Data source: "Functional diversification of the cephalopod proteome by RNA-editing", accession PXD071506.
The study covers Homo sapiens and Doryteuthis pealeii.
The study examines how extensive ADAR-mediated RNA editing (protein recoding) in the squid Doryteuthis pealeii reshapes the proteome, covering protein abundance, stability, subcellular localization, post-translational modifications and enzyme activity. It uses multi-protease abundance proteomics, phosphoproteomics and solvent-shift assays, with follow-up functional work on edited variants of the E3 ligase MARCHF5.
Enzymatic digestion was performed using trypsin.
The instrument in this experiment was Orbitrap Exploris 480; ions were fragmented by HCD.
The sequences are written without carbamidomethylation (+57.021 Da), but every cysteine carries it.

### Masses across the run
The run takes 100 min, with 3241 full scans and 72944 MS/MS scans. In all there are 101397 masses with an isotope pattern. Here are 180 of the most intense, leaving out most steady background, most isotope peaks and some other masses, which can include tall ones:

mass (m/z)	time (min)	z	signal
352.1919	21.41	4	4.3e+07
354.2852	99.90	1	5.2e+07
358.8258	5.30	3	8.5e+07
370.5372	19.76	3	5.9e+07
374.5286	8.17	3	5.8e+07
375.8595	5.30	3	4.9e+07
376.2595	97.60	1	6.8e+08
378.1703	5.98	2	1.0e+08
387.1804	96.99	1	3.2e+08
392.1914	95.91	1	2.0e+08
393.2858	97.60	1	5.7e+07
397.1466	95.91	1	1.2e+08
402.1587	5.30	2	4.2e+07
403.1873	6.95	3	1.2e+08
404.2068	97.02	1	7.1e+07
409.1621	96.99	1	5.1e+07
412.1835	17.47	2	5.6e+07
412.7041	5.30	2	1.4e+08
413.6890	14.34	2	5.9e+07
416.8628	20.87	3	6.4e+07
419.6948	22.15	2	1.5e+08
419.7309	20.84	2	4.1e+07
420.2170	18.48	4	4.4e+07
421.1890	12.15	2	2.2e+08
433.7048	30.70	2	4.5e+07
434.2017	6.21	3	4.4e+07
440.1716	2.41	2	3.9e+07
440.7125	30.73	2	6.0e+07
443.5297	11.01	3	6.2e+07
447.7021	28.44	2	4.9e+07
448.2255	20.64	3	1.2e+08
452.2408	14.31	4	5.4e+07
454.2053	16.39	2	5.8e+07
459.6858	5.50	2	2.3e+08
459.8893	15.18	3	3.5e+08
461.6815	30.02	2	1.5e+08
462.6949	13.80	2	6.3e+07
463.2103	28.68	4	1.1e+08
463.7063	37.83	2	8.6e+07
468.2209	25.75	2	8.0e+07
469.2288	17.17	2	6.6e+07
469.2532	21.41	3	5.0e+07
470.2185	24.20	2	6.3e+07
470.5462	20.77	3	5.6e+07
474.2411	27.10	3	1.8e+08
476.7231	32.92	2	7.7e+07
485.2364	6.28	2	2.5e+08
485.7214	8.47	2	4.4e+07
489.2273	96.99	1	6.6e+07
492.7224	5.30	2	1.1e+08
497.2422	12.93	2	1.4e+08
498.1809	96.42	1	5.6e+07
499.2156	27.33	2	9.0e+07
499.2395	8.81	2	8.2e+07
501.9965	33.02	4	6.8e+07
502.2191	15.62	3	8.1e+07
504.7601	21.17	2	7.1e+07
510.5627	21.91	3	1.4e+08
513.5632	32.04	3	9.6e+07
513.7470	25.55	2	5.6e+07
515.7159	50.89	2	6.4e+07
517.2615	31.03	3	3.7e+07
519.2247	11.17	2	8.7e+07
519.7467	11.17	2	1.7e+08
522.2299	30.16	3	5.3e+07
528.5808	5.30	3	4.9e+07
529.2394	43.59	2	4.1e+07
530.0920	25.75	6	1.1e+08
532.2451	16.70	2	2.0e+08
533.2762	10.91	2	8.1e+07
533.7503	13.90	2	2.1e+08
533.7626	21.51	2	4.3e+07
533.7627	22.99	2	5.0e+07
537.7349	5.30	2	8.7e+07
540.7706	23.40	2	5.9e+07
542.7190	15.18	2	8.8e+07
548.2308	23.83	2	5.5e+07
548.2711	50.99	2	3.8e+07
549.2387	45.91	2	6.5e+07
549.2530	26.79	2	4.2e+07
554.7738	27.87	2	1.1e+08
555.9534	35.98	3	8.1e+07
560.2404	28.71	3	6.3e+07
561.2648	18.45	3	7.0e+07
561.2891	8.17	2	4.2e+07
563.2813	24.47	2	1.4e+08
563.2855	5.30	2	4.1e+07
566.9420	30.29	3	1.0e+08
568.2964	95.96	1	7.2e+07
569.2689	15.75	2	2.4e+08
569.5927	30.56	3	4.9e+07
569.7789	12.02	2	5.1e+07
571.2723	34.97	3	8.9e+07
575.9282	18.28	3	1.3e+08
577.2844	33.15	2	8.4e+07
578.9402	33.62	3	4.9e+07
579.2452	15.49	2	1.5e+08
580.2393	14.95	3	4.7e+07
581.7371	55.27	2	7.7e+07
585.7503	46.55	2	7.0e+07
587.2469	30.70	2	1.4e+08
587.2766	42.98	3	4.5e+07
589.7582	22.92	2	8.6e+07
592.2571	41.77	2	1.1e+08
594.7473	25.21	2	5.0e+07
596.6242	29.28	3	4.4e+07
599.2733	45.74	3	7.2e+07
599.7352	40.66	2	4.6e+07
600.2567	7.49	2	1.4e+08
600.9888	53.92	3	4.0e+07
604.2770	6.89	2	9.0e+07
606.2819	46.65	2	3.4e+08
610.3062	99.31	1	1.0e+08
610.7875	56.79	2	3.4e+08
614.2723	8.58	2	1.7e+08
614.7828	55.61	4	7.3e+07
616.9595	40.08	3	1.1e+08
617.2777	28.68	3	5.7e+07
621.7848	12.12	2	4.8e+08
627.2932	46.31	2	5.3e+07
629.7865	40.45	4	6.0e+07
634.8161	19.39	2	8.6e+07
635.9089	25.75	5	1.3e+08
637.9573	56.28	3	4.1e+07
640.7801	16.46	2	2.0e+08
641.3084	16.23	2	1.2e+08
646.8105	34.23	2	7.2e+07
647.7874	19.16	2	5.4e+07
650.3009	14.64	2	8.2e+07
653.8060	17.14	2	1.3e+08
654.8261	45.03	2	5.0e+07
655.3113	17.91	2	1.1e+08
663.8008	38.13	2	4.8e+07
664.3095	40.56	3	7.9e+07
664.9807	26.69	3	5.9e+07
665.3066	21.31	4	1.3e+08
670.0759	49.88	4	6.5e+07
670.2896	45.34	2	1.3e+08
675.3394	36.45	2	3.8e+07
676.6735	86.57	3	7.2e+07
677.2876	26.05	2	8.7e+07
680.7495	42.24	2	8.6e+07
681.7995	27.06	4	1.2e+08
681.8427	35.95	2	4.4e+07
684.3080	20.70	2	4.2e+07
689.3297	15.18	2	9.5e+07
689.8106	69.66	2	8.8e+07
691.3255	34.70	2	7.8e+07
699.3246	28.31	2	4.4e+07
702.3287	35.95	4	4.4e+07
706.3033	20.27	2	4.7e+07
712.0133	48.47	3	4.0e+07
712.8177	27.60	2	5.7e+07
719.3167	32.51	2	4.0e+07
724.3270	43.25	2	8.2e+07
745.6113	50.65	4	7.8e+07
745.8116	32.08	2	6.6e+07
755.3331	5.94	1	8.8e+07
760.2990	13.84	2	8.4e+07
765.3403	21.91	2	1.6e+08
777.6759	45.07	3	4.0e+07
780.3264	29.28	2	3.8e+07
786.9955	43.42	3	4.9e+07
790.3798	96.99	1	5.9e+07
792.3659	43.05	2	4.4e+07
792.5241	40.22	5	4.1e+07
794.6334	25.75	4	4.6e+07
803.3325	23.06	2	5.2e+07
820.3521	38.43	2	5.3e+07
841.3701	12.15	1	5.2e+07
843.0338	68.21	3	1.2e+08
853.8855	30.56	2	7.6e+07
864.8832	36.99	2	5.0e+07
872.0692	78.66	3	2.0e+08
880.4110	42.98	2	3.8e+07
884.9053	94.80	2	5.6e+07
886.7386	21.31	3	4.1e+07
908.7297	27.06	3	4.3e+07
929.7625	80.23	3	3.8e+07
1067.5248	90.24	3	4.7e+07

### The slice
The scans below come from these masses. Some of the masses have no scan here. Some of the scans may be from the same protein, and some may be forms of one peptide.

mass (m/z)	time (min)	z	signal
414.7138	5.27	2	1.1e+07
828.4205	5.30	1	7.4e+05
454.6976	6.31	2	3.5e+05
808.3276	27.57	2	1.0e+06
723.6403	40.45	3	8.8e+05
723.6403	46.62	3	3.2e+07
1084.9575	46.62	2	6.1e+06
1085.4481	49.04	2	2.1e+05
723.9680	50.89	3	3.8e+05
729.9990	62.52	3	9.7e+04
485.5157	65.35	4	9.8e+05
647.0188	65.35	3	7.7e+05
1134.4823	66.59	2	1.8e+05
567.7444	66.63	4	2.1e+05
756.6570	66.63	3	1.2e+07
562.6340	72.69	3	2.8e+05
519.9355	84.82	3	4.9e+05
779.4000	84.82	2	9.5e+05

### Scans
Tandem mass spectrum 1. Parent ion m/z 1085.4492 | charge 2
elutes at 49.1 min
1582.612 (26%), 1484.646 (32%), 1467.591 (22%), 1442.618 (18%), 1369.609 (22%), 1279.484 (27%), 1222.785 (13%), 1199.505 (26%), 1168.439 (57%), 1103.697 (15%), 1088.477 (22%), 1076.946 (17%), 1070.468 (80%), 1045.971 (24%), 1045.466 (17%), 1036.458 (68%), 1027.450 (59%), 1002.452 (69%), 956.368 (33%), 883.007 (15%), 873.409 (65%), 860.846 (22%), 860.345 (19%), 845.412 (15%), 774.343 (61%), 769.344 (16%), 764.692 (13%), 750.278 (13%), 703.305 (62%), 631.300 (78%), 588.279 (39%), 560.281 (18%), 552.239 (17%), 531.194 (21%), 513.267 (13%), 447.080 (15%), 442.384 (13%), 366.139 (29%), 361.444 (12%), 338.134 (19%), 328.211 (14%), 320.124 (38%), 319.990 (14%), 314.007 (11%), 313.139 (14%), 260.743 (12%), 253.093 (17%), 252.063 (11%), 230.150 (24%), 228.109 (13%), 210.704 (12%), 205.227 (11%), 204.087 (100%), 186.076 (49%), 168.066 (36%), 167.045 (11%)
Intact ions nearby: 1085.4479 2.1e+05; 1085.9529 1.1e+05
Assignment: SSYIHDAVQ(deam)PDAS(ph)SPCQAR (90%)
Peak annotations:
1582.612 (26%) y14, 1484.646 (32%) y14-98, 1467.591 (22%) y13, 1442.618 (18%) unknown, 1369.609 (22%) y13-98, 1279.484 (27%) y11-18, 1222.785 (13%) unknown, 1199.505 (26%) y11-98, 1168.439 (57%) y10, 1103.697 (15%) unknown, 1088.477 (22%) unknown, 1076.946 (17%) p-17^2, 1070.468 (80%) y10-98, 1045.971 (24%) unknown, 1045.466 (17%) unknown, 1036.458 (68%) p-98^2, 1027.450 (59%) unknown, 1002.452 (69%) b9, 956.368 (33%) y8, 883.007 (15%) unknown, 873.409 (65%) b8, 860.846 (22%) y15^2 13C, 860.345 (19%) y15^2, 845.412 (15%) a8, 774.343 (61%) b7, 769.344 (16%) unknown, 764.692 (13%) unknown, 750.278 (13%) unknown, 703.305 (62%) b6, 631.300 (78%) y5, 588.279 (39%) b5, 560.281 (18%) a5, 552.239 (17%) unknown, 531.194 (21%) unknown, 513.267 (13%) unknown, 447.080 (15%) unknown, 442.384 (13%) unknown, 366.139 (29%) unknown, 361.444 (12%) unknown, 338.134 (19%) b3, 328.211 (14%) unknown, 320.124 (38%) b3-18, 319.990 (14%) unknown, 314.007 (11%) unknown, 313.139 (14%) unknown, 260.743 (12%) unknown, 253.093 (17%) int(HD), 252.063 (11%) unknown, 230.150 (24%) unknown, 228.109 (13%) unknown, 210.704 (12%) unknown, 205.227 (11%) unknown, 204.087 (100%) unknown, 186.076 (49%) unknown, 168.066 (36%) unknown, 167.045 (11%) unknown

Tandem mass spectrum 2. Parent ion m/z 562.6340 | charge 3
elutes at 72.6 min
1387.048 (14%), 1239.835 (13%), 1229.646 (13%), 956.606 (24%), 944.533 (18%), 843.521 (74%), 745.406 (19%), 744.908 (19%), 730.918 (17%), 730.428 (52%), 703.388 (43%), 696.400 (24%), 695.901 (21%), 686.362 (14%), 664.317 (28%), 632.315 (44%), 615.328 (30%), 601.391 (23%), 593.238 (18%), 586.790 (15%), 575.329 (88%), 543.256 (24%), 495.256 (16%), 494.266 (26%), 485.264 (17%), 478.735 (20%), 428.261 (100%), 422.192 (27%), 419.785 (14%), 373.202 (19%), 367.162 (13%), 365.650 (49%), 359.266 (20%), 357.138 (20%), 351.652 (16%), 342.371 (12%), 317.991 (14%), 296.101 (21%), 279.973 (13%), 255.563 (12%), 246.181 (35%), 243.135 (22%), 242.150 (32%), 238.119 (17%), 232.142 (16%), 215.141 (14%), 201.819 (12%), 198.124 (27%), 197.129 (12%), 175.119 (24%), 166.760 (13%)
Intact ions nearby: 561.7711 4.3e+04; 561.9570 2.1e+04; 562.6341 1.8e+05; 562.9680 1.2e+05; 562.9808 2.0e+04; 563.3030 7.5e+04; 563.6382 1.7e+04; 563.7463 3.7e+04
Assignment: KS(ph)PAEHLLEIELVK (99%)
Peak annotations:
1387.048 (14%) unknown, 1239.835 (13%) unknown, 1229.646 (13%) b11-98, 956.606 (24%) y8, 944.533 (18%) unknown, 843.521 (74%) y7, 745.406 (19%) b7-98, 744.908 (19%) unknown, 730.918 (17%) unknown, 730.428 (52%) unknown, 703.388 (43%) unknown, 696.400 (24%) y12^2 13C, 695.901 (21%) y12^2, 686.362 (14%) unknown, 664.317 (28%) b11^2, 632.315 (44%) b6-98, 615.328 (30%) b11-98^2, 601.391 (23%) y5, 593.238 (18%) b5, 586.790 (15%) unknown, 575.329 (88%) unknown, 543.256 (24%) b9^2, 495.256 (16%) b5-98, 494.266 (26%) b9-98^2, 485.264 (17%) int(LEIE), 478.735 (20%) b8^2, 428.261 (100%) unknown, 422.192 (27%) b7^2, 419.785 (14%) unknown, 373.202 (19%) b7-98^2, 367.162 (13%) unknown, 365.650 (49%) b6^2, 359.266 (20%) y3, 357.138 (20%) b6-17^2, 351.652 (16%) unknown, 342.371 (12%) unknown, 317.991 (14%) unknown, 296.101 (21%) b2, 279.973 (13%) unknown, 255.563 (12%) unknown, 246.181 (35%) y2, 243.135 (22%) int(LE), 242.150 (32%) unknown, 238.119 (17%) unknown, 232.142 (16%) unknown, 215.141 (14%) int(LE-28), 201.819 (12%) unknown, 198.124 (27%) b2-98, 197.129 (12%) unknown, 175.119 (24%) unknown, 166.760 (13%) unknown

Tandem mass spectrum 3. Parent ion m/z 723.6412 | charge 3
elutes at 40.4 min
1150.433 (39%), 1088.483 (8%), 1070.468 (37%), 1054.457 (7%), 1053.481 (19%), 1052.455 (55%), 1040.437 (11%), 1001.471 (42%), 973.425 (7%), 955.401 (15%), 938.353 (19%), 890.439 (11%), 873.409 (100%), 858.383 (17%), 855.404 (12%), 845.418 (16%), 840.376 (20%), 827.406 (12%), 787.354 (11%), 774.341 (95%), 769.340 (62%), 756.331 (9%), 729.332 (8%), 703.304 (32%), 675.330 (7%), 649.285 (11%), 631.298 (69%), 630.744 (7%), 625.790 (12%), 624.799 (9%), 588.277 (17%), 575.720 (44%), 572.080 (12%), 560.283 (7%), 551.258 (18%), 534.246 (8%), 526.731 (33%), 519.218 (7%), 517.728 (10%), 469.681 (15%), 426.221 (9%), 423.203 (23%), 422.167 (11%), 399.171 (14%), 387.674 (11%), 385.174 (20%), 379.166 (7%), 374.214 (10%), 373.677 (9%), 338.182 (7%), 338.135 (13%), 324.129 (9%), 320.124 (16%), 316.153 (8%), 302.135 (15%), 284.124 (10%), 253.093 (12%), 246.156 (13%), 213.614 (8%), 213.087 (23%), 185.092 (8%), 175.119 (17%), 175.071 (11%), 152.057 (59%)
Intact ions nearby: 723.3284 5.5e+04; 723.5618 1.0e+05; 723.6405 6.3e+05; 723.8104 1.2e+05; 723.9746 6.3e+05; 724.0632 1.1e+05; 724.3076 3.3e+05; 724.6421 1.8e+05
Against scan 1, this peptide measures about 0.98 Da lighter. The peaks in common include that scan's b3, b5, b6, b7, b8 and y5. Shifted by that mass: scan 1's b9 to 1001.471.
Assignment: SSYIHDAVQPDASS(ph)PCQAR (75%); or SSYIHDAVQPDAS(ph)SPCQAR (25%)
Positional isomers that this scan does not fully resolve.
Peak annotations (top candidate):
1150.433 (39%) y10-18, 1088.483 (8%) unknown, 1070.468 (37%) y10-98, 1054.457 (7%) unknown, 1053.481 (19%) unknown, 1052.455 (55%) unknown, 1040.437 (11%) unknown, 1001.471 (42%) b9, 973.425 (7%) unknown, 955.401 (15%) unknown, 938.353 (19%) y8-18, 890.439 (11%) unknown, 873.409 (100%) b8, 858.383 (17%) y8-98, 855.404 (12%) b8-18, 845.418 (16%) a8, 840.376 (20%) unknown, 827.406 (12%) unknown, 787.354 (11%) y7-98, 774.341 (95%) b7, 769.340 (62%) unknown, 756.331 (9%) b7-18, 729.332 (8%) unknown, 703.304 (32%) b6, 675.330 (7%) unknown, 649.285 (11%) unknown, 631.298 (69%) y5, 630.744 (7%) unknown, 625.790 (12%) unknown, 624.799 (9%) unknown, 588.277 (17%) b5, 575.720 (44%) y10-18^2, 572.080 (12%) unknown, 560.283 (7%) a5, 551.258 (18%) unknown, 534.246 (8%) y4, 526.731 (33%) unknown, 519.218 (7%) unknown, 517.728 (10%) unknown, 469.681 (15%) y8-18^2, 426.221 (9%) unknown, 423.203 (23%) unknown, 422.167 (11%) unknown, 399.171 (14%) unknown, 387.674 (11%) b7^2, 385.174 (20%) unknown, 379.166 (7%) unknown, 374.214 (10%) y3, 373.677 (9%) unknown, 338.182 (7%) unknown, 338.135 (13%) b3, 324.129 (9%) int(HDA), 320.124 (16%) b3-18, 316.153 (8%) y5^2, 302.135 (15%) unknown, 284.124 (10%) int(PDA), 253.093 (12%) int(HD), 246.156 (13%) y2, 213.614 (8%) unknown, 213.087 (23%) int(PD), 185.092 (8%) int(PD-28), 175.119 (17%) y1, 175.071 (11%) b2, 152.057 (59%) unknown

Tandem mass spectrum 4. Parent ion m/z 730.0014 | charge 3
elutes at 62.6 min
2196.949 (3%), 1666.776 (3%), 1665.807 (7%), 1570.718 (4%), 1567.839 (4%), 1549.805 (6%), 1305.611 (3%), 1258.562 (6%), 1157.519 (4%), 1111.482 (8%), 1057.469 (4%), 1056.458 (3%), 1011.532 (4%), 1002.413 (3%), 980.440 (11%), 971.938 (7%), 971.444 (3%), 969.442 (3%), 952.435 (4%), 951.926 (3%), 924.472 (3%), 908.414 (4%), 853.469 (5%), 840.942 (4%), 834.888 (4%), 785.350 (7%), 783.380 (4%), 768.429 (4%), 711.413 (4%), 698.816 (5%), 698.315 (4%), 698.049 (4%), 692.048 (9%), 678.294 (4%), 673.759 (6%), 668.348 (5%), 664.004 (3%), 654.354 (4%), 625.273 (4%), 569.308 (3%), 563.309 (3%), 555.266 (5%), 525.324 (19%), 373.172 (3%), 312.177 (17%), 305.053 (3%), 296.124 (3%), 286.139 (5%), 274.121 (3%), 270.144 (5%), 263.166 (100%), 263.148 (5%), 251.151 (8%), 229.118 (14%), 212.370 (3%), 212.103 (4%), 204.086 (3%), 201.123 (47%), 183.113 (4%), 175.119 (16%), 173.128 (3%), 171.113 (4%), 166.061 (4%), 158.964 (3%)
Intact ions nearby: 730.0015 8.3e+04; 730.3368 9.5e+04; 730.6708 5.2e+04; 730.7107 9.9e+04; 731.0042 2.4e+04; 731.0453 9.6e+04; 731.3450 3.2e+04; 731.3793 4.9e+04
Assignment: DLGSFVSSHTTSDADIQDHR (99%)
Peak annotations:
2196.949 (3%) unknown, 1666.776 (3%) unknown, 1665.807 (7%) unknown, 1570.718 (4%) unknown, 1567.839 (4%) unknown, 1549.805 (6%) unknown, 1305.611 (3%) unknown, 1258.562 (6%) y11, 1157.519 (4%) y10, 1111.482 (8%) unknown, 1057.469 (4%) y9 13C, 1056.458 (3%) y9, 1011.532 (4%) unknown, 1002.413 (3%) unknown, 980.440 (11%) y18^2, 971.938 (7%) y18-17^2, 971.444 (3%) y18-18^2, 969.442 (3%) y8, 952.435 (4%) y17^2 13C, 951.926 (3%) y17^2, 924.472 (3%) unknown, 908.414 (4%) y16^2, 853.469 (5%) unknown, 840.942 (4%) unknown, 834.888 (4%) y15^2, 785.350 (7%) y14^2, 783.380 (4%) y6, 768.429 (4%) unknown, 711.413 (4%) unknown, 698.816 (5%) y12^2 13C, 698.315 (4%) y12^2, 698.049 (4%) unknown, 692.048 (9%) unknown, 678.294 (4%) unknown, 673.759 (6%) unknown, 668.348 (5%) y5, 664.004 (3%) unknown, 654.354 (4%) unknown, 625.273 (4%) unknown, 569.308 (3%) unknown, 563.309 (3%) unknown, 555.266 (5%) y4, 525.324 (19%) unknown, 373.172 (3%) b4, 312.177 (17%) y2, 305.053 (3%) unknown, 296.124 (3%) unknown, 286.139 (5%) b3, 274.121 (3%) unknown, 270.144 (5%) unknown, 263.166 (100%) unknown, 263.148 (5%) unknown, 251.151 (8%) unknown, 229.118 (14%) b2, 212.370 (3%) unknown, 212.103 (4%) unknown, 204.086 (3%) unknown, 201.123 (47%) a2, 183.113 (4%) unknown, 175.119 (16%) y1, 173.128 (3%) unknown, 171.113 (4%) unknown, 166.061 (4%) unknown, 158.964 (3%) unknown

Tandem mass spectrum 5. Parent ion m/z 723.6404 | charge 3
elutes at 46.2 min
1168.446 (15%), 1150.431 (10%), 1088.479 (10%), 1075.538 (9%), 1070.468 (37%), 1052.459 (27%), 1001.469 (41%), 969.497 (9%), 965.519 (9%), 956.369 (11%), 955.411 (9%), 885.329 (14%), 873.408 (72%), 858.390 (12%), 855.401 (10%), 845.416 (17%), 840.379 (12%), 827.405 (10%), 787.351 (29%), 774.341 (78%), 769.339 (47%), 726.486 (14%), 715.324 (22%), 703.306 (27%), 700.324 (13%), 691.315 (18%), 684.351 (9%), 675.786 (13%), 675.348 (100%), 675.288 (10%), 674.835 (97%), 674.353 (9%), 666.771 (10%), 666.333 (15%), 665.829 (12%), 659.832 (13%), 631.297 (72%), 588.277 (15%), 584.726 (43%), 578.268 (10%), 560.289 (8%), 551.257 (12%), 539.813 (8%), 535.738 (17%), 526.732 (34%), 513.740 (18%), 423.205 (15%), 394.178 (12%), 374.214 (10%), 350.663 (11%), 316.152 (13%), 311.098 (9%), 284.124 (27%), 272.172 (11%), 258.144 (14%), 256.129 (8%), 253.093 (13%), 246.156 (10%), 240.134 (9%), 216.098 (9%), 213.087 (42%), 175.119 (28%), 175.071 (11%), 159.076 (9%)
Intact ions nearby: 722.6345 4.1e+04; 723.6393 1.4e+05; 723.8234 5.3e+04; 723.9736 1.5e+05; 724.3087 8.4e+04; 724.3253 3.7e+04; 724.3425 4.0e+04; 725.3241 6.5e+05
Compared with scan 1, the neutral mass is about 0.98 Da lighter. The peaks in common include scan 1's b5, b6, b7, b8, y5, y8 and y10. Shifted by that mass: that scan's b9 to 1001.469.
Assignment: SSYIHDAVQPDASS(ph)PCQAR (98%)
Peak annotations:
1168.446 (15%) y10, 1150.431 (10%) y10-18, 1088.479 (10%) unknown, 1075.538 (9%) unknown, 1070.468 (37%) y10-98, 1052.459 (27%) unknown, 1001.469 (41%) b9, 969.497 (9%) unknown, 965.519 (9%) unknown, 956.369 (11%) y8, 955.411 (9%) unknown, 885.329 (14%) y7, 873.408 (72%) b8, 858.390 (12%) y8-98, 855.401 (10%) b8-18, 845.416 (17%) a8, 840.379 (12%) unknown, 827.405 (10%) unknown, 787.351 (29%) y7-98, 774.341 (78%) b7, 769.339 (47%) unknown, 726.486 (14%) unknown, 715.324 (22%) unknown, 703.306 (27%) b6, 700.324 (13%) y6-98, 691.315 (18%) unknown, 684.351 (9%) unknown, 675.786 (13%) unknown, 675.348 (100%) unknown, 675.288 (10%) unknown, 674.835 (97%) unknown, 674.353 (9%) unknown, 666.771 (10%) unknown, 666.333 (15%) unknown, 665.829 (12%) unknown, 659.832 (13%) unknown, 631.297 (72%) y5, 588.277 (15%) b5, 584.726 (43%) y10^2, 578.268 (10%) unknown, 560.289 (8%) unknown, 551.257 (12%) unknown, 539.813 (8%) unknown, 535.738 (17%) y10-98^2, 526.732 (34%) unknown, 513.740 (18%) unknown, 423.205 (15%) unknown, 394.178 (12%) y7-98^2, 374.214 (10%) y3, 350.663 (11%) y6-98^2, 316.152 (13%) y5^2, 311.098 (9%) unknown, 284.124 (27%) int(PDA), 272.172 (11%) unknown, 258.144 (14%) unknown, 256.129 (8%) unknown, 253.093 (13%) int(HD), 246.156 (10%) y2, 240.134 (9%) unknown, 216.098 (9%) unknown, 213.087 (42%) int(PD), 175.119 (28%) y1, 175.071 (11%) b2, 159.076 (9%) int(AS)

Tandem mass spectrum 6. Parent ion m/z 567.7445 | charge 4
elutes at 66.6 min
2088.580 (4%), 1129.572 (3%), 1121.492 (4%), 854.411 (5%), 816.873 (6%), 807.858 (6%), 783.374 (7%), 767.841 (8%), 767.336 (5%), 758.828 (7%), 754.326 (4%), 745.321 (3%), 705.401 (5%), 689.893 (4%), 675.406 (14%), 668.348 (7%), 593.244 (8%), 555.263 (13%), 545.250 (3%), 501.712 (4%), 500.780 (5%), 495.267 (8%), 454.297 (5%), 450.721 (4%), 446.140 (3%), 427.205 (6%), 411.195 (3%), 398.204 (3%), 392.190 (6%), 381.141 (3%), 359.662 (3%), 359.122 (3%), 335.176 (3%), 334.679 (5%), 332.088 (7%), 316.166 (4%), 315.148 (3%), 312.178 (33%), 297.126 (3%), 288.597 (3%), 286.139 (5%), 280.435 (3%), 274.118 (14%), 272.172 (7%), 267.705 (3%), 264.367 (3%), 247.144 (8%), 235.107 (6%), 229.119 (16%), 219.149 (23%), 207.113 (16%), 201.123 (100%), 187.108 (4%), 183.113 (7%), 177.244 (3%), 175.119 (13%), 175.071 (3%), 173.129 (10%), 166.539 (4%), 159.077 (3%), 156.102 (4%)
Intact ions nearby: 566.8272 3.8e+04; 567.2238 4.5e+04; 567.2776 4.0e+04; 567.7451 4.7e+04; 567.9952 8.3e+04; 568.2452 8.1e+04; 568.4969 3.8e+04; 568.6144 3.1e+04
Assignment: DLGSFVS(ph)SHTTSDADIQDHR (25%); or DLGSFVSS(ph)HTTSDADIQDHR (15%); or DLGS(ph)FVSSHTTSDADIQDHR (15%); or DLGSFVSSHTTS(ph)DADIQDHR (15%)
Positional isomers that this scan does not fully resolve.
Peak annotations (top candidate):
2088.580 (4%) unknown, 1129.572 (3%) unknown, 1121.492 (4%) unknown, 854.411 (5%) y7, 816.873 (6%) unknown, 807.858 (6%) unknown, 783.374 (7%) y6, 767.841 (8%) unknown, 767.336 (5%) unknown, 758.828 (7%) unknown, 754.326 (4%) unknown, 745.321 (3%) unknown, 705.401 (5%) unknown, 689.893 (4%) unknown, 675.406 (14%) unknown, 668.348 (7%) y5, 593.244 (8%) unknown, 555.263 (13%) y4, 545.250 (3%) unknown, 501.712 (4%) unknown, 500.780 (5%) unknown, 495.267 (8%) unknown, 454.297 (5%) unknown, 450.721 (4%) unknown, 446.140 (3%) unknown, 427.205 (6%) y3, 411.195 (3%) unknown, 398.204 (3%) unknown, 392.190 (6%) y6^2, 381.141 (3%) unknown, 359.662 (3%) unknown, 359.122 (3%) unknown, 335.176 (3%) unknown, 334.679 (5%) y5^2, 332.088 (7%) unknown, 316.166 (4%) unknown, 315.148 (3%) unknown, 312.178 (33%) y2, 297.126 (3%) unknown, 288.597 (3%) unknown, 286.139 (5%) b3, 280.435 (3%) unknown, 274.118 (14%) unknown, 272.172 (7%) unknown, 267.705 (3%) unknown, 264.367 (3%) unknown, 247.144 (8%) int(FV), 235.107 (6%) int(SF), 229.119 (16%) b2, 219.149 (23%) int(FV-28), 207.113 (16%) int(SF-28), 201.123 (100%) a2, 187.108 (4%) unknown, 183.113 (7%) unknown, 177.244 (3%) unknown, 175.119 (13%) y1, 175.071 (3%) unknown, 173.129 (10%) unknown, 166.539 (4%) unknown, 159.077 (3%) unknown, 156.102 (4%) unknown

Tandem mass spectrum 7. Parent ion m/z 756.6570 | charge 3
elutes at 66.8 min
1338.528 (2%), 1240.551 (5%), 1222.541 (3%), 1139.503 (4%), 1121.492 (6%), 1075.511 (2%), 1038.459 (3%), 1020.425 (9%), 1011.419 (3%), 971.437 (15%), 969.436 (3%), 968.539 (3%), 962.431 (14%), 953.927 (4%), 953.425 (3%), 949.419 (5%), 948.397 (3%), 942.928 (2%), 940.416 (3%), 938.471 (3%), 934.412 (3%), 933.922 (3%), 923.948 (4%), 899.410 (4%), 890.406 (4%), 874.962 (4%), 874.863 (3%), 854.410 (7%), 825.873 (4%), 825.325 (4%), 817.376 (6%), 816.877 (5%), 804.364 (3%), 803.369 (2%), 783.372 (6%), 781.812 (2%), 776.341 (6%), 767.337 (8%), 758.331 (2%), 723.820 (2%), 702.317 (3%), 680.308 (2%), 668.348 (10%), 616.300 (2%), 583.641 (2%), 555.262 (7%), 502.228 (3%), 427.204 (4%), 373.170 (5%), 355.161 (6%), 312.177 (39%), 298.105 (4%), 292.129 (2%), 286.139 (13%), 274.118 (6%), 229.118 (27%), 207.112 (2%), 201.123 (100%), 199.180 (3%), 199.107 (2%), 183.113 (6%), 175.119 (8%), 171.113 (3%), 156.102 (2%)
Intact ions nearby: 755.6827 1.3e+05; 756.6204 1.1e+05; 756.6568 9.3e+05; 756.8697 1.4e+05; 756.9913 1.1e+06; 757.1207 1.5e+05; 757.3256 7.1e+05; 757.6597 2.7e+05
Against scan 4, this peptide measures about 79.97 Da heavier. Shared peaks include scan 4's b3, b4, y1, y2, y4, y5, y6 and y8. Moved by the same mass, divided by the ion's charge: scan 4's y11 to 1338.528, y14^2 to 825.325, y15^2 to 874.863, y16^2 to 948.397, y18^2 to 1020.425.
Assignment: DLGSFVSSHTTS(ph)DADIQDHR (85%); or DLGSFVSSHTT(ph)SDADIQDHR (10%)
Positional isomers that this scan does not fully resolve.
Peak annotations (top candidate):
1338.528 (2%) y11, 1240.551 (5%) y11-98, 1222.541 (3%) unknown, 1139.503 (4%) y10-98, 1121.492 (6%) unknown, 1075.511 (2%) unknown, 1038.459 (3%) y9-98, 1020.425 (9%) y18^2, 1011.419 (3%) y18-18^2, 971.437 (15%) y18-98^2, 969.436 (3%) y8, 968.539 (3%) unknown, 962.431 (14%) unknown, 953.927 (4%) unknown, 953.425 (3%) unknown, 949.419 (5%) unknown, 948.397 (3%) y16^2, 942.928 (2%) y17-98^2, 940.416 (3%) unknown, 938.471 (3%) unknown, 934.412 (3%) unknown, 933.922 (3%) unknown, 923.948 (4%) unknown, 899.410 (4%) y16-98^2, 890.406 (4%) unknown, 874.962 (4%) unknown, 874.863 (3%) y15^2, 854.410 (7%) y7, 825.873 (4%) y15-98^2, 825.325 (4%) y14^2, 817.376 (6%) unknown, 816.877 (5%) unknown, 804.364 (3%) unknown, 803.369 (2%) unknown, 783.372 (6%) y6, 781.812 (2%) y13^2, 776.341 (6%) y14-98^2, 767.337 (8%) unknown, 758.331 (2%) unknown, 723.820 (2%) unknown, 702.317 (3%) unknown, 680.308 (2%) unknown, 668.348 (10%) y5, 616.300 (2%) unknown, 583.641 (2%) unknown, 555.262 (7%) y4, 502.228 (3%) b5-18, 427.204 (4%) y3, 373.170 (5%) b4, 355.161 (6%) b4-18, 312.177 (39%) y2, 298.105 (4%) unknown, 292.129 (2%) int(GSF), 286.139 (13%) b3, 274.118 (6%) int(GSF-18), 229.118 (27%) b2, 207.112 (2%) unknown, 201.123 (100%) a2, 199.180 (3%) unknown, 199.107 (2%) unknown, 183.113 (6%) unknown, 175.119 (8%) y1, 171.113 (3%) int(LG), 156.102 (2%) unknown

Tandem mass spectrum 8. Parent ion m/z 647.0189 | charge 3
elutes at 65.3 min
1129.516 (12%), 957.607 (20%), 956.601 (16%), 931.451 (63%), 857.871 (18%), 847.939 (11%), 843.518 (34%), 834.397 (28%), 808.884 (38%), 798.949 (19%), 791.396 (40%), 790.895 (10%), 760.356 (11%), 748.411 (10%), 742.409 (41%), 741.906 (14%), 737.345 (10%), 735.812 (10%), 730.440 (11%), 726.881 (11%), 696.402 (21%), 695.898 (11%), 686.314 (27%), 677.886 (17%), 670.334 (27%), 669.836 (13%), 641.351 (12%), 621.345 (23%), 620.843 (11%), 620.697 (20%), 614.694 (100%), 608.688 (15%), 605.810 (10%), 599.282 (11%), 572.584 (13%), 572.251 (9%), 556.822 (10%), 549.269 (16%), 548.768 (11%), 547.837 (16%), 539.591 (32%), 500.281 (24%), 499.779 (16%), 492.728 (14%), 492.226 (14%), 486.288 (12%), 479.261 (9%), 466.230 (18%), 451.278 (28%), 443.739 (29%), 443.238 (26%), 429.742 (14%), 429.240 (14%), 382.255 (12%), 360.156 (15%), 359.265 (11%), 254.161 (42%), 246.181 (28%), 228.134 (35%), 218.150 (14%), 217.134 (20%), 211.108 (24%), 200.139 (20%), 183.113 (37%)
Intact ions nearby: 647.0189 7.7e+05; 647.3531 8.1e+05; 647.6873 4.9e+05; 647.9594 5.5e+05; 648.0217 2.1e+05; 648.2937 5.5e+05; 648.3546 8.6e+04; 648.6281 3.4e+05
Against scan 2, this peptide measures about 253.15 Da heavier. Shared peaks include scan 2's y2, y3, y7, y8 and y12^2. Shifted by that mass, divided by the ion's charge: that scan's b6^2 to 492.226 (b8^2 here), b7^2 to 548.768 (b9^2 here), b9^2 to 669.836 (b11^2 here), b11^2 to 790.895 (b13^2 here).
Assignment: RPKS(ph)PAEHLLEIELVK (99%)
Peak annotations:
1129.516 (12%) unknown, 957.607 (20%) unknown, 956.601 (16%) y8, 931.451 (63%) unknown, 857.871 (18%) unknown, 847.939 (11%) unknown, 843.518 (34%) y7, 834.397 (28%) unknown, 808.884 (38%) unknown, 798.949 (19%) unknown, 791.396 (40%) unknown, 790.895 (10%) b13^2, 760.356 (11%) unknown, 748.411 (10%) b7-98, 742.409 (41%) unknown, 741.906 (14%) b13-98^2, 737.345 (10%) unknown, 735.812 (10%) unknown, 730.440 (11%) y6, 726.881 (11%) unknown, 696.402 (21%) unknown, 695.898 (11%) y12^2, 686.314 (27%) unknown, 677.886 (17%) unknown, 670.334 (27%) unknown, 669.836 (13%) b11^2, 641.351 (12%) unknown, 621.345 (23%) unknown, 620.843 (11%) b11-98^2, 620.697 (20%) unknown, 614.694 (100%) unknown, 608.688 (15%) unknown, 605.810 (10%) unknown, 599.282 (11%) unknown, 572.584 (13%) unknown, 572.251 (9%) unknown, 556.822 (10%) unknown, 549.269 (16%) unknown, 548.768 (11%) b9^2, 547.837 (16%) unknown, 539.591 (32%) unknown, 500.281 (24%) unknown, 499.779 (16%) b9-98^2, 492.728 (14%) b8^2 13C, 492.226 (14%) b8^2, 486.288 (12%) unknown, 479.261 (9%) unknown, 466.230 (18%) unknown, 451.278 (28%) b4-98, 443.739 (29%) b8-98^2 13C, 443.238 (26%) b8-98^2, 429.742 (14%) unknown, 429.240 (14%) unknown, 382.255 (12%) b3, 360.156 (15%) unknown, 359.265 (11%) y3, 254.161 (42%) b2, 246.181 (28%) y2, 228.134 (35%) unknown, 218.150 (14%) unknown, 217.134 (20%) unknown, 211.108 (24%) unknown, 200.139 (20%) unknown, 183.113 (37%) unknown

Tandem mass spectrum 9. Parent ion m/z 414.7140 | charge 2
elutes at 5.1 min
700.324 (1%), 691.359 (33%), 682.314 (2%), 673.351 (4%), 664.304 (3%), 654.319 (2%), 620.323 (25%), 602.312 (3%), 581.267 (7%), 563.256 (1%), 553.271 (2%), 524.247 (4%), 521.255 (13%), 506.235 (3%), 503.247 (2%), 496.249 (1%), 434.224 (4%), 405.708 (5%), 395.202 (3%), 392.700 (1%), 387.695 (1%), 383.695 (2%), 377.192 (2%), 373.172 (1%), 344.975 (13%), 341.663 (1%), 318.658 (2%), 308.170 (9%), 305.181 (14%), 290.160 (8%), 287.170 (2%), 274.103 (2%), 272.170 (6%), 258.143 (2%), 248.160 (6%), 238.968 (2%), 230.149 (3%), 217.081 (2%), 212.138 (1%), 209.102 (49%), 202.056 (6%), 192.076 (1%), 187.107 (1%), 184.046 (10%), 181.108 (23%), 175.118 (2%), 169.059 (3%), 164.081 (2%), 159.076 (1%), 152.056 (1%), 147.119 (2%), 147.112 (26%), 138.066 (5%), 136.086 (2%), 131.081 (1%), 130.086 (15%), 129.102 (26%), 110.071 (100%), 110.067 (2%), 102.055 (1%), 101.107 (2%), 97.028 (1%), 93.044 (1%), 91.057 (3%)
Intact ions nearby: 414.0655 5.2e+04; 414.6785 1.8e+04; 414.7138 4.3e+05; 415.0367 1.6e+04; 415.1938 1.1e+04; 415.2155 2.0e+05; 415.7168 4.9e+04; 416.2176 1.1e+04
Assignment: HAVSEGTK (99%)
Peak annotations:
700.324 (1%) unknown, 691.359 (33%) y7, 682.314 (2%) b7, 673.351 (4%) y7-18, 664.304 (3%) b7-18, 654.319 (2%) a7, 620.323 (25%) y6, 602.312 (3%) y6-18, 581.267 (7%) b6, 563.256 (1%) b6-18, 553.271 (2%) a6, 524.247 (4%) b5, 521.255 (13%) y5, 506.235 (3%) b5-18, 503.247 (2%) y5-18, 496.249 (1%) a5, 434.224 (4%) y4, 405.708 (5%) p-18^2, 395.202 (3%) b4, 392.700 (1%) unknown, 387.695 (1%) unknown, 383.695 (2%) unknown, 377.192 (2%) b4-18, 373.172 (1%) int(VSEG), 344.975 (13%) unknown, 341.663 (1%) b7^2, 318.658 (2%) unknown, 308.170 (9%) b3, 305.181 (14%) y3, 290.160 (8%) b3-18, 287.170 (2%) y3-18, 274.103 (2%) int(SEG), 272.170 (6%) unknown, 258.143 (2%) int(AVS), 248.160 (6%) y2, 238.968 (2%) unknown, 230.149 (3%) y2-18, 217.081 (2%) int(SE), 212.138 (1%) unknown, 209.102 (49%) b2, 202.056 (6%) unknown, 192.076 (1%) unknown, 187.107 (1%) int(VS), 184.046 (10%) unknown, 181.108 (23%) a2, 175.118 (2%) unknown, 169.059 (3%) unknown, 164.081 (2%) unknown, 159.076 (1%) int(GT), 152.056 (1%) unknown, 147.119 (2%) unknown, 147.112 (26%) y1, 138.066 (5%) unknown, 136.086 (2%) unknown, 131.081 (1%) int(GT-28), 130.086 (15%) y1-17, 129.102 (26%) y1-18, 110.071 (100%) imm. H, 110.067 (2%) unknown, 102.055 (1%) imm. E, 101.107 (2%) imm. K, 97.028 (1%) unknown, 93.044 (1%) unknown, 91.057 (3%) unknown

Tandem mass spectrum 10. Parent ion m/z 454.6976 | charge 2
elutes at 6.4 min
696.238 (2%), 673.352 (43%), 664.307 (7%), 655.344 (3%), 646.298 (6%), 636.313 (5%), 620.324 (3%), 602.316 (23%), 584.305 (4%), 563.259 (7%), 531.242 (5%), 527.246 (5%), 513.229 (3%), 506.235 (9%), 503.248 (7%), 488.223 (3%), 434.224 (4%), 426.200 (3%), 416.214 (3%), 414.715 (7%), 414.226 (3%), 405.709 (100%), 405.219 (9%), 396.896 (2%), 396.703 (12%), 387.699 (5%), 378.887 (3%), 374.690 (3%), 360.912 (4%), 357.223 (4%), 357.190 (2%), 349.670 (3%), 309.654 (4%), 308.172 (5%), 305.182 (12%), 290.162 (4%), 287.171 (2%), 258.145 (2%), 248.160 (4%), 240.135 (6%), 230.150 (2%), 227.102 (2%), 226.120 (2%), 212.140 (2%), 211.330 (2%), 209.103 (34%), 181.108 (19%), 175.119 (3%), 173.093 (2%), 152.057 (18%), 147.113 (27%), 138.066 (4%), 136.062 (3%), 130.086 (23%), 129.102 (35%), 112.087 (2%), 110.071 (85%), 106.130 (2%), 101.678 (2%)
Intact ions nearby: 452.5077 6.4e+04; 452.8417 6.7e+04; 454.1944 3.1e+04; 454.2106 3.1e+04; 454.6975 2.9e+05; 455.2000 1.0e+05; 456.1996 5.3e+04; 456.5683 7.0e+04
Compared with scan 9, the neutral mass is about 79.97 Da heavier. Recurring here: scan 9's b2, b3, y1, y2, y3 and y4.
Assignment: HAVS(ph)EGTK (98%)
Peak annotations:
696.238 (2%) unknown, 673.352 (43%) y7-98, 664.307 (7%) b7-98, 655.344 (3%) unknown, 646.298 (6%) unknown, 636.313 (5%) unknown, 620.324 (3%) unknown, 602.316 (23%) y6-98, 584.305 (4%) unknown, 563.259 (7%) b6-98, 531.242 (5%) unknown, 527.246 (5%) unknown, 513.229 (3%) unknown, 506.235 (9%) b5-98, 503.248 (7%) y5-98, 488.223 (3%) unknown, 434.224 (4%) y4, 426.200 (3%) unknown, 416.214 (3%) y4-18, 414.715 (7%) unknown, 414.226 (3%) unknown, 405.709 (100%) p-98^2, 405.219 (9%) unknown, 396.896 (2%) unknown, 396.703 (12%) unknown, 387.699 (5%) unknown, 378.887 (3%) unknown, 374.690 (3%) unknown, 360.912 (4%) unknown, 357.223 (4%) unknown, 357.190 (2%) unknown, 349.670 (3%) unknown, 309.654 (4%) unknown, 308.172 (5%) b3, 305.182 (12%) y3, 290.162 (4%) b3-18, 287.171 (2%) y3-18, 258.145 (2%) unknown, 248.160 (4%) y2, 240.135 (6%) unknown, 230.150 (2%) y2-18, 227.102 (2%) unknown, 226.120 (2%) unknown, 212.140 (2%) unknown, 211.330 (2%) unknown, 209.103 (34%) b2, 181.108 (19%) a2, 175.119 (3%) unknown, 173.093 (2%) unknown, 152.057 (18%) unknown, 147.113 (27%) y1, 138.066 (4%) unknown, 136.062 (3%) unknown, 130.086 (23%) y1-17, 129.102 (35%) y1-18, 112.087 (2%) unknown, 110.071 (85%) imm. H, 106.130 (2%) unknown, 101.678 (2%) unknown

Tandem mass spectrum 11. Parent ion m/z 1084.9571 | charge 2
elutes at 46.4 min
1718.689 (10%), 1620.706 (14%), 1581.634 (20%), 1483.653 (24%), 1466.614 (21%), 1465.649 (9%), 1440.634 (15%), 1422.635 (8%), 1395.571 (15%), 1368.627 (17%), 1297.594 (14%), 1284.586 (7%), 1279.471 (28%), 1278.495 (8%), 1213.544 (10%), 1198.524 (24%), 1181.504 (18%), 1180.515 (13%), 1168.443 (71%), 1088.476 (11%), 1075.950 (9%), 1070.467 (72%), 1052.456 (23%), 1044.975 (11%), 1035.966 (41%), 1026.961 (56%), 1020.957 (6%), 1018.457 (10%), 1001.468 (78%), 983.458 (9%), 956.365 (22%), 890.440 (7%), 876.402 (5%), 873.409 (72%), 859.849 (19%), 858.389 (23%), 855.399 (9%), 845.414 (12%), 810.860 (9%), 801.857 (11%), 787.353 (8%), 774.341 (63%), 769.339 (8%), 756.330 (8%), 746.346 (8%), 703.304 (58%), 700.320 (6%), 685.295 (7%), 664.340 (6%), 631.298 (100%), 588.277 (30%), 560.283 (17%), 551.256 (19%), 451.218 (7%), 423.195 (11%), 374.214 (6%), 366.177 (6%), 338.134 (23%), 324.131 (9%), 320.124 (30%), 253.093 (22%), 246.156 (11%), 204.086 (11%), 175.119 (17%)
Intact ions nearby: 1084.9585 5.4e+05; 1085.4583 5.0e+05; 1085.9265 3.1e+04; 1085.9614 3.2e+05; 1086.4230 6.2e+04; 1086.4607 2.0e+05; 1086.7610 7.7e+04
The same neutral mass as scan 5, at another charge and at about the same time. The peaks in common include that scan's b8, b9, y1, y2, y3, y5, y8 and y10.
Assignment: SSYIHDAVQPDASS(ph)PCQAR (98%)
Peak annotations:
1718.689 (10%) y15, 1620.706 (14%) y15-98, 1581.634 (20%) y14, 1483.653 (24%) y14-98, 1466.614 (21%) y13, 1465.649 (9%) unknown, 1440.634 (15%) b14-98, 1422.635 (8%) unknown, 1395.571 (15%) y12, 1368.627 (17%) y13-98, 1297.594 (14%) y12-98, 1284.586 (7%) b12, 1279.471 (28%) y11-17, 1278.495 (8%) y11-18, 1213.544 (10%) b11, 1198.524 (24%) y11-98, 1181.504 (18%) unknown, 1180.515 (13%) unknown, 1168.443 (71%) y10, 1088.476 (11%) unknown, 1075.950 (9%) p-18^2, 1070.467 (72%) y10-98, 1052.456 (23%) unknown, 1044.975 (11%) unknown, 1035.966 (41%) p-98^2, 1026.961 (56%) unknown, 1020.957 (6%) unknown, 1018.457 (10%) unknown, 1001.468 (78%) b9, 983.458 (9%) b9-18, 956.365 (22%) y8, 890.440 (7%) unknown, 876.402 (5%) unknown, 873.409 (72%) b8, 859.849 (19%) y15^2, 858.389 (23%) y8-98, 855.399 (9%) b8-18, 845.414 (12%) a8, 810.860 (9%) y15-98^2, 801.857 (11%) unknown, 787.353 (8%) y7-98, 774.341 (63%) b7, 769.339 (8%) unknown, 756.330 (8%) b7-18, 746.346 (8%) a7, 703.304 (58%) b6, 700.320 (6%) y6-98, 685.295 (7%) b6-18, 664.340 (6%) unknown, 631.298 (100%) y5, 588.277 (30%) b5, 560.283 (17%) a5, 551.256 (19%) unknown, 451.218 (7%) b4, 423.195 (11%) int(HDAV), 374.214 (6%) y3, 366.177 (6%) int(IHD), 338.134 (23%) b3, 324.131 (9%) int(HDA), 320.124 (30%) b3-18, 253.093 (22%) int(HD), 246.156 (11%) y2, 204.086 (11%) unknown, 175.119 (17%) y1

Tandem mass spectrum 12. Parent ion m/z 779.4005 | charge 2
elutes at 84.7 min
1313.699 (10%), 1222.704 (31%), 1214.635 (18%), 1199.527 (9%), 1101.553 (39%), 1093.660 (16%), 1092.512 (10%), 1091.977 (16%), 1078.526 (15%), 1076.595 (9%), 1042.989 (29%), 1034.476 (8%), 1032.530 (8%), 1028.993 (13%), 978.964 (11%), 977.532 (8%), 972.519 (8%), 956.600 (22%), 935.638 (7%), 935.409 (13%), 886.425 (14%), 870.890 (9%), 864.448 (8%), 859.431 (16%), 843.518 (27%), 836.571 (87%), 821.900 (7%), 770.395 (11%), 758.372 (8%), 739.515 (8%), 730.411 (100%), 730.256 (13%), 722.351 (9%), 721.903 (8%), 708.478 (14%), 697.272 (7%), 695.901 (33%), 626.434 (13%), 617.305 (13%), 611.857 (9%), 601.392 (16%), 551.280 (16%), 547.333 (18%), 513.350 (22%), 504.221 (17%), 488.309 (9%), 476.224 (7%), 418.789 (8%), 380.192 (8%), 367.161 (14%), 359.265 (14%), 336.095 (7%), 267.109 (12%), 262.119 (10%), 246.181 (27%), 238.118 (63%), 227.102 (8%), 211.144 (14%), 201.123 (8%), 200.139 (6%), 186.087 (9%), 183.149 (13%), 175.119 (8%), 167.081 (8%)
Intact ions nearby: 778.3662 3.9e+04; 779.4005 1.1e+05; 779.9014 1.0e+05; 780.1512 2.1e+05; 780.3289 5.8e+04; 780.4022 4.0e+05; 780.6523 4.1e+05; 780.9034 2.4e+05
Compared with scan 2, the neutral mass is about 128.09 Da lighter. The peaks in common include that scan's y2, y3, y5, y7, y8 and y12^2.
Assignment: S(ph)PAEHLLEIELVK (99%)
Peak annotations:
1313.699 (10%) b12-98, 1222.704 (31%) y10, 1214.635 (18%) b11-98, 1199.527 (9%) b10, 1101.553 (39%) b10-98, 1093.660 (16%) y9, 1092.512 (10%) unknown, 1091.977 (16%) unknown, 1078.526 (15%) unknown, 1076.595 (9%) unknown, 1042.989 (29%) unknown, 1034.476 (8%) unknown, 1032.530 (8%) unknown, 1028.993 (13%) unknown, 978.964 (11%) unknown, 977.532 (8%) unknown, 972.519 (8%) b9-98, 956.600 (22%) y8, 935.638 (7%) unknown, 935.409 (13%) unknown, 886.425 (14%) unknown, 870.890 (9%) unknown, 864.448 (8%) unknown, 859.431 (16%) b8-98, 843.518 (27%) y7, 836.571 (87%) unknown, 821.900 (7%) unknown, 770.395 (11%) p-18^2, 758.372 (8%) unknown, 739.515 (8%) unknown, 730.411 (100%) p-98^2, 730.256 (13%) unknown, 722.351 (9%) unknown, 721.903 (8%) unknown, 708.478 (14%) unknown, 697.272 (7%) b6-18, 695.901 (33%) y12^2, 626.434 (13%) unknown, 617.305 (13%) b6-98, 611.857 (9%) y10^2, 601.392 (16%) y5, 551.280 (16%) b10-98^2, 547.333 (18%) y9^2, 513.350 (22%) unknown, 504.221 (17%) b5-98, 488.309 (9%) y4, 476.224 (7%) unknown, 418.789 (8%) unknown, 380.192 (8%) int(EHL), 367.161 (14%) b4-98, 359.265 (14%) y3, 336.095 (7%) b3, 267.109 (12%) int(EH), 262.119 (10%) unknown, 246.181 (27%) y2, 238.118 (63%) b3-98, 227.102 (8%) unknown, 211.144 (14%) unknown, 201.123 (8%) unknown, 200.139 (6%) unknown, 186.087 (9%) unknown, 183.149 (13%) unknown, 175.119 (8%) unknown, 167.081 (8%) b2-98

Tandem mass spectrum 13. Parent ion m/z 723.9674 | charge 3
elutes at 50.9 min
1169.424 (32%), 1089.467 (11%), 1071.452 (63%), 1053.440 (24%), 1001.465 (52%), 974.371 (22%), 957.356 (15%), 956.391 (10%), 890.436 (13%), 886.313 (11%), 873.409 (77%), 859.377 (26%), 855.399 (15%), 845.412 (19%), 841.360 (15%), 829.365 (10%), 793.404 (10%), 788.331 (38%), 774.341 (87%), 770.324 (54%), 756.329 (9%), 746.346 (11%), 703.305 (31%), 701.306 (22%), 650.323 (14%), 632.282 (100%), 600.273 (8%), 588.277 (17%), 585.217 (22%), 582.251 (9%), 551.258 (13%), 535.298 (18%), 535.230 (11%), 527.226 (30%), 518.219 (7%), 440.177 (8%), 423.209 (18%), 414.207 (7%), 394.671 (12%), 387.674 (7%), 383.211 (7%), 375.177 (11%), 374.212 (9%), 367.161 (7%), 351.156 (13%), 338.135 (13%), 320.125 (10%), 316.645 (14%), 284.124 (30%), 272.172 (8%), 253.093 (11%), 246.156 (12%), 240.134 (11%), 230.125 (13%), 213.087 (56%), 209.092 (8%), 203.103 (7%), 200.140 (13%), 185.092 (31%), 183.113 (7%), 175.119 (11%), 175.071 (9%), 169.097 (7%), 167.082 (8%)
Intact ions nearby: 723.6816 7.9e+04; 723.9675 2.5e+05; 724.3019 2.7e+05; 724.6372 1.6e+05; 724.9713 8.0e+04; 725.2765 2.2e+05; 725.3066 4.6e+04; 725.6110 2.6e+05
The same neutral mass as scan 1, in a different charge state, but 2 min later. A modification may sit on another residue here, which would move the fragments between the two sites. Recurring here: scan 1's b3, b5, b6, b7 and b8.
Assignment: SSYIHDAVQPDAS(ph)SPCQ(deam)AR (90%)
Peak annotations:
1169.424 (32%) y10, 1089.467 (11%) unknown, 1071.452 (63%) y10-98, 1053.440 (24%) unknown, 1001.465 (52%) b9, 974.371 (22%) unknown, 957.356 (15%) y8, 956.391 (10%) unknown, 890.436 (13%) unknown, 886.313 (11%) y7, 873.409 (77%) b8, 859.377 (26%) y8-98, 855.399 (15%) b8-18, 845.412 (19%) a8, 841.360 (15%) unknown, 829.365 (10%) unknown, 793.404 (10%) unknown, 788.331 (38%) y7-98, 774.341 (87%) b7, 770.324 (54%) unknown, 756.329 (9%) b7-18, 746.346 (11%) a7, 703.305 (31%) b6, 701.306 (22%) y6-18, 650.323 (14%) unknown, 632.282 (100%) y5, 600.273 (8%) unknown, 588.277 (17%) b5, 585.217 (22%) y10^2, 582.251 (9%) unknown, 551.258 (13%) unknown, 535.298 (18%) unknown, 535.230 (11%) y4, 527.226 (30%) unknown, 518.219 (7%) unknown, 440.177 (8%) unknown, 423.209 (18%) unknown, 414.207 (7%) unknown, 394.671 (12%) y7-98^2, 387.674 (7%) b7^2, 383.211 (7%) unknown, 375.177 (11%) unknown, 374.212 (9%) unknown, 367.161 (7%) unknown, 351.156 (13%) y6-18^2, 338.135 (13%) b3, 320.125 (10%) b3-18, 316.645 (14%) y5^2, 284.124 (30%) int(PDA), 272.172 (8%) unknown, 253.093 (11%) int(HD), 246.156 (12%) y2, 240.134 (11%) unknown, 230.125 (13%) unknown, 213.087 (56%) int(PD), 209.092 (8%) unknown, 203.103 (7%) unknown, 200.140 (13%) unknown, 185.092 (31%) int(SP), 183.113 (7%) unknown, 175.119 (11%) y1, 175.071 (9%) b2, 169.097 (7%) unknown, 167.082 (8%) int(SP-18)

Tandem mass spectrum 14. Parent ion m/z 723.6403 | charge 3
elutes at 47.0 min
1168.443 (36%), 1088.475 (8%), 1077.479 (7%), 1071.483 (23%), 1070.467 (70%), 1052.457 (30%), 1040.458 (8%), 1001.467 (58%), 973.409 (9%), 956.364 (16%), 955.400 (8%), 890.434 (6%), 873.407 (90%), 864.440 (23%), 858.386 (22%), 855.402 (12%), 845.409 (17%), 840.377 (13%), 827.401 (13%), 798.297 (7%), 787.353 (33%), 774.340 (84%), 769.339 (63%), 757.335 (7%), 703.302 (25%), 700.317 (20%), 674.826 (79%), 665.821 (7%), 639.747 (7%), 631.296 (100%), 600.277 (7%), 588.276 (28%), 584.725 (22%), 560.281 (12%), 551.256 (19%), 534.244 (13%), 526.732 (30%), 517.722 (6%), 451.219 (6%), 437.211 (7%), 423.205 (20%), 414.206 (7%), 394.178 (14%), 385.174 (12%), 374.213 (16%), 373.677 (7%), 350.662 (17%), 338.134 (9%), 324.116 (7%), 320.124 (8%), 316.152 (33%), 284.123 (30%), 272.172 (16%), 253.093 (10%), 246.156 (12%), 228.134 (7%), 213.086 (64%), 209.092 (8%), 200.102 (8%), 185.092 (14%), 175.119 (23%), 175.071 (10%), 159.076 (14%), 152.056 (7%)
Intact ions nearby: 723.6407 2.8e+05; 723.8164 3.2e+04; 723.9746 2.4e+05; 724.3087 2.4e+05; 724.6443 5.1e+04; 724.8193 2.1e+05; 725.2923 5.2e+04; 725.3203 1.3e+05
Same precursor as scan 5. Recurring here: scan 5's y1, y2, y3, y5, y5^2, y8, y10 and y10^2.
Assignment: SSYIHDAVQPDASS(ph)PCQAR (99%)
Peak annotations:
1168.443 (36%) y10, 1088.475 (8%) unknown, 1077.479 (7%) unknown, 1071.483 (23%) unknown, 1070.467 (70%) y10-98, 1052.457 (30%) unknown, 1040.458 (8%) unknown, 1001.467 (58%) b9, 973.409 (9%) y9-98, 956.364 (16%) y8, 955.400 (8%) unknown, 890.434 (6%) unknown, 873.407 (90%) b8, 864.440 (23%) unknown, 858.386 (22%) y8-98, 855.402 (12%) b8-18, 845.409 (17%) a8, 840.377 (13%) unknown, 827.401 (13%) unknown, 798.297 (7%) y6, 787.353 (33%) y7-98, 774.340 (84%) b7, 769.339 (63%) unknown, 757.335 (7%) unknown, 703.302 (25%) b6, 700.317 (20%) y6-98, 674.826 (79%) unknown, 665.821 (7%) unknown, 639.747 (7%) y11-18^2, 631.296 (100%) y5, 600.277 (7%) unknown, 588.276 (28%) b5, 584.725 (22%) y10^2, 560.281 (12%) a5, 551.256 (19%) unknown, 534.244 (13%) y4, 526.732 (30%) unknown, 517.722 (6%) unknown, 451.219 (6%) b4, 437.211 (7%) b8^2, 423.205 (20%) unknown, 414.206 (7%) unknown, 394.178 (14%) y7-98^2, 385.174 (12%) unknown, 374.213 (16%) y3, 373.677 (7%) unknown, 350.662 (17%) y6-98^2, 338.134 (9%) b3, 324.116 (7%) unknown, 320.124 (8%) b3-18, 316.152 (33%) y5^2, 284.123 (30%) int(PDA), 272.172 (16%) unknown, 253.093 (10%) int(HD), 246.156 (12%) y2, 228.134 (7%) int(VQ), 213.086 (64%) int(PD), 209.092 (8%) unknown, 200.102 (8%) int(QA), 185.092 (14%) int(PD-28), 175.119 (23%) y1, 175.071 (10%) b2, 159.076 (14%) int(AS), 152.056 (7%) unknown

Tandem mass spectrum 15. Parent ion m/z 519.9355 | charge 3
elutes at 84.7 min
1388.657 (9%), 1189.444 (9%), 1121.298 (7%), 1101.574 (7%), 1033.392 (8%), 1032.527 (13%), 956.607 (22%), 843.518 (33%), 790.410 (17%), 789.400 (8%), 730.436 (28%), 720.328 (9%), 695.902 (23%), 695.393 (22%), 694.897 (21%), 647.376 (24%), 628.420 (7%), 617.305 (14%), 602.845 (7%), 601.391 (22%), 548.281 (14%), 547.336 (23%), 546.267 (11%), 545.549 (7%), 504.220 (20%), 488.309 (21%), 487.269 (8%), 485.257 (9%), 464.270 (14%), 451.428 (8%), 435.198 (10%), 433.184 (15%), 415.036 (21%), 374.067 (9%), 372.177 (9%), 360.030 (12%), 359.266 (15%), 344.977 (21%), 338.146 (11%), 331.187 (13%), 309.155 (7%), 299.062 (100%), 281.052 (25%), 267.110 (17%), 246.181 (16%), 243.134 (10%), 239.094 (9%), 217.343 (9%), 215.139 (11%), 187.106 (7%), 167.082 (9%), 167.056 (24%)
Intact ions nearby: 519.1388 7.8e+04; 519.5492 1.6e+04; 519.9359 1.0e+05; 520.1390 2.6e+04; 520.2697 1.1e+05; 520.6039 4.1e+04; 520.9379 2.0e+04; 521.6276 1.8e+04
The same neutral mass as scan 12, at another charge and at about the same time. Recurring here: that scan's y2, y3, y4, y5, y7, y8, y9^2 and y12^2.
Assignment: S(ph)PAEHLLEIELVK (99%)
Peak annotations:
1388.657 (9%) unknown, 1189.444 (9%) unknown, 1121.298 (7%) unknown, 1101.574 (7%) unknown, 1033.392 (8%) unknown, 1032.527 (13%) unknown, 956.607 (22%) y8, 843.518 (33%) y7, 790.410 (17%) unknown, 789.400 (8%) unknown, 730.436 (28%) y6, 720.328 (9%) unknown, 695.902 (23%) y12^2, 695.393 (22%) unknown, 694.897 (21%) unknown, 647.376 (24%) y11^2, 628.420 (7%) unknown, 617.305 (14%) b6-98, 602.845 (7%) unknown, 601.391 (22%) y5, 548.281 (14%) int(PAEHL), 547.336 (23%) y9^2, 546.267 (11%) unknown, 545.549 (7%) unknown, 504.220 (20%) b5-98, 488.309 (21%) y4, 487.269 (8%) unknown, 485.257 (9%) unknown, 464.270 (14%) y12^3, 451.428 (8%) unknown, 435.198 (10%) int(PAEH), 433.184 (15%) unknown, 415.036 (21%) unknown, 374.067 (9%) unknown, 372.177 (9%) int(EIE), 360.030 (12%) unknown, 359.266 (15%) y3, 344.977 (21%) unknown, 338.146 (11%) int(AEH), 331.187 (13%) unknown, 309.155 (7%) b6-98^2, 299.062 (100%) unknown, 281.052 (25%) unknown, 267.110 (17%) unknown, 246.181 (16%) y2, 243.134 (10%) unknown, 239.094 (9%) unknown, 217.343 (9%) unknown, 215.139 (11%) unknown, 187.106 (7%) unknown, 167.082 (9%) b2-98, 167.056 (24%) unknown

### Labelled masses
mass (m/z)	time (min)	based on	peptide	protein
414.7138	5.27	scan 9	HAVSEGTK	H2BC1 (or a close relative)
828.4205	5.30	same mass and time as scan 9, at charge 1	HAVSEGTK	H2BC1 (or a close relative)
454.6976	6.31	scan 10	HAVS(ph)EGTK	H2BC1 (or a close relative)
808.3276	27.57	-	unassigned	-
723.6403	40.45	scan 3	SSYIHDAVQPDASS(ph)PCQAR (site uncertain)	Dlg
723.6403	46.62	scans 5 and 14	SSYIHDAVQPDASS(ph)PCQAR	Dlg
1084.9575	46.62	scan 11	SSYIHDAVQPDASS(ph)PCQAR	Dlg
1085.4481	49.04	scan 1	SSYIHDAVQ(deam)PDAS(ph)SPCQAR	Dlg
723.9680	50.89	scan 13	SSYIHDAVQPDAS(ph)SPCQ(deam)AR	Dlg
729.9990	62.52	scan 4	DLGSFVSSHTTSDADIQDHR	Anion exchange protein (Q8I8G6)
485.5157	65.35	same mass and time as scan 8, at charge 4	RPKS(ph)PAEHLLEIELVK	Dlg
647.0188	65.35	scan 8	RPKS(ph)PAEHLLEIELVK	Dlg
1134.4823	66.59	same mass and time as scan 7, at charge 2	DLGSFVSSHTTS(ph)DADIQDHR (site uncertain)	Anion exchange protein (Q8I8G6)
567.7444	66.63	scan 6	DLGSFVS(ph)SHTTSDADIQDHR (only a guess)	Anion exchange protein (Q8I8G6), if the peptide is right
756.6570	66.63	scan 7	DLGSFVSSHTTS(ph)DADIQDHR (site uncertain)	Anion exchange protein (Q8I8G6)
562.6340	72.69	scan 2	KS(ph)PAEHLLEIELVK	Dlg
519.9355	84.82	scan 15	S(ph)PAEHLLEIELVK	Dlg
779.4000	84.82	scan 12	S(ph)PAEHLLEIELVK	Dlg

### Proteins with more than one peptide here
- Scans 1, 2, 3, 5, 8, 11, 12, 13, 14 and 15: 4 peptides of Discs large (Dlg, A0A8E6P5C4, Doryteuthis pealeii). These scans cover residues 278-293 and 374-392 of its 497 residues.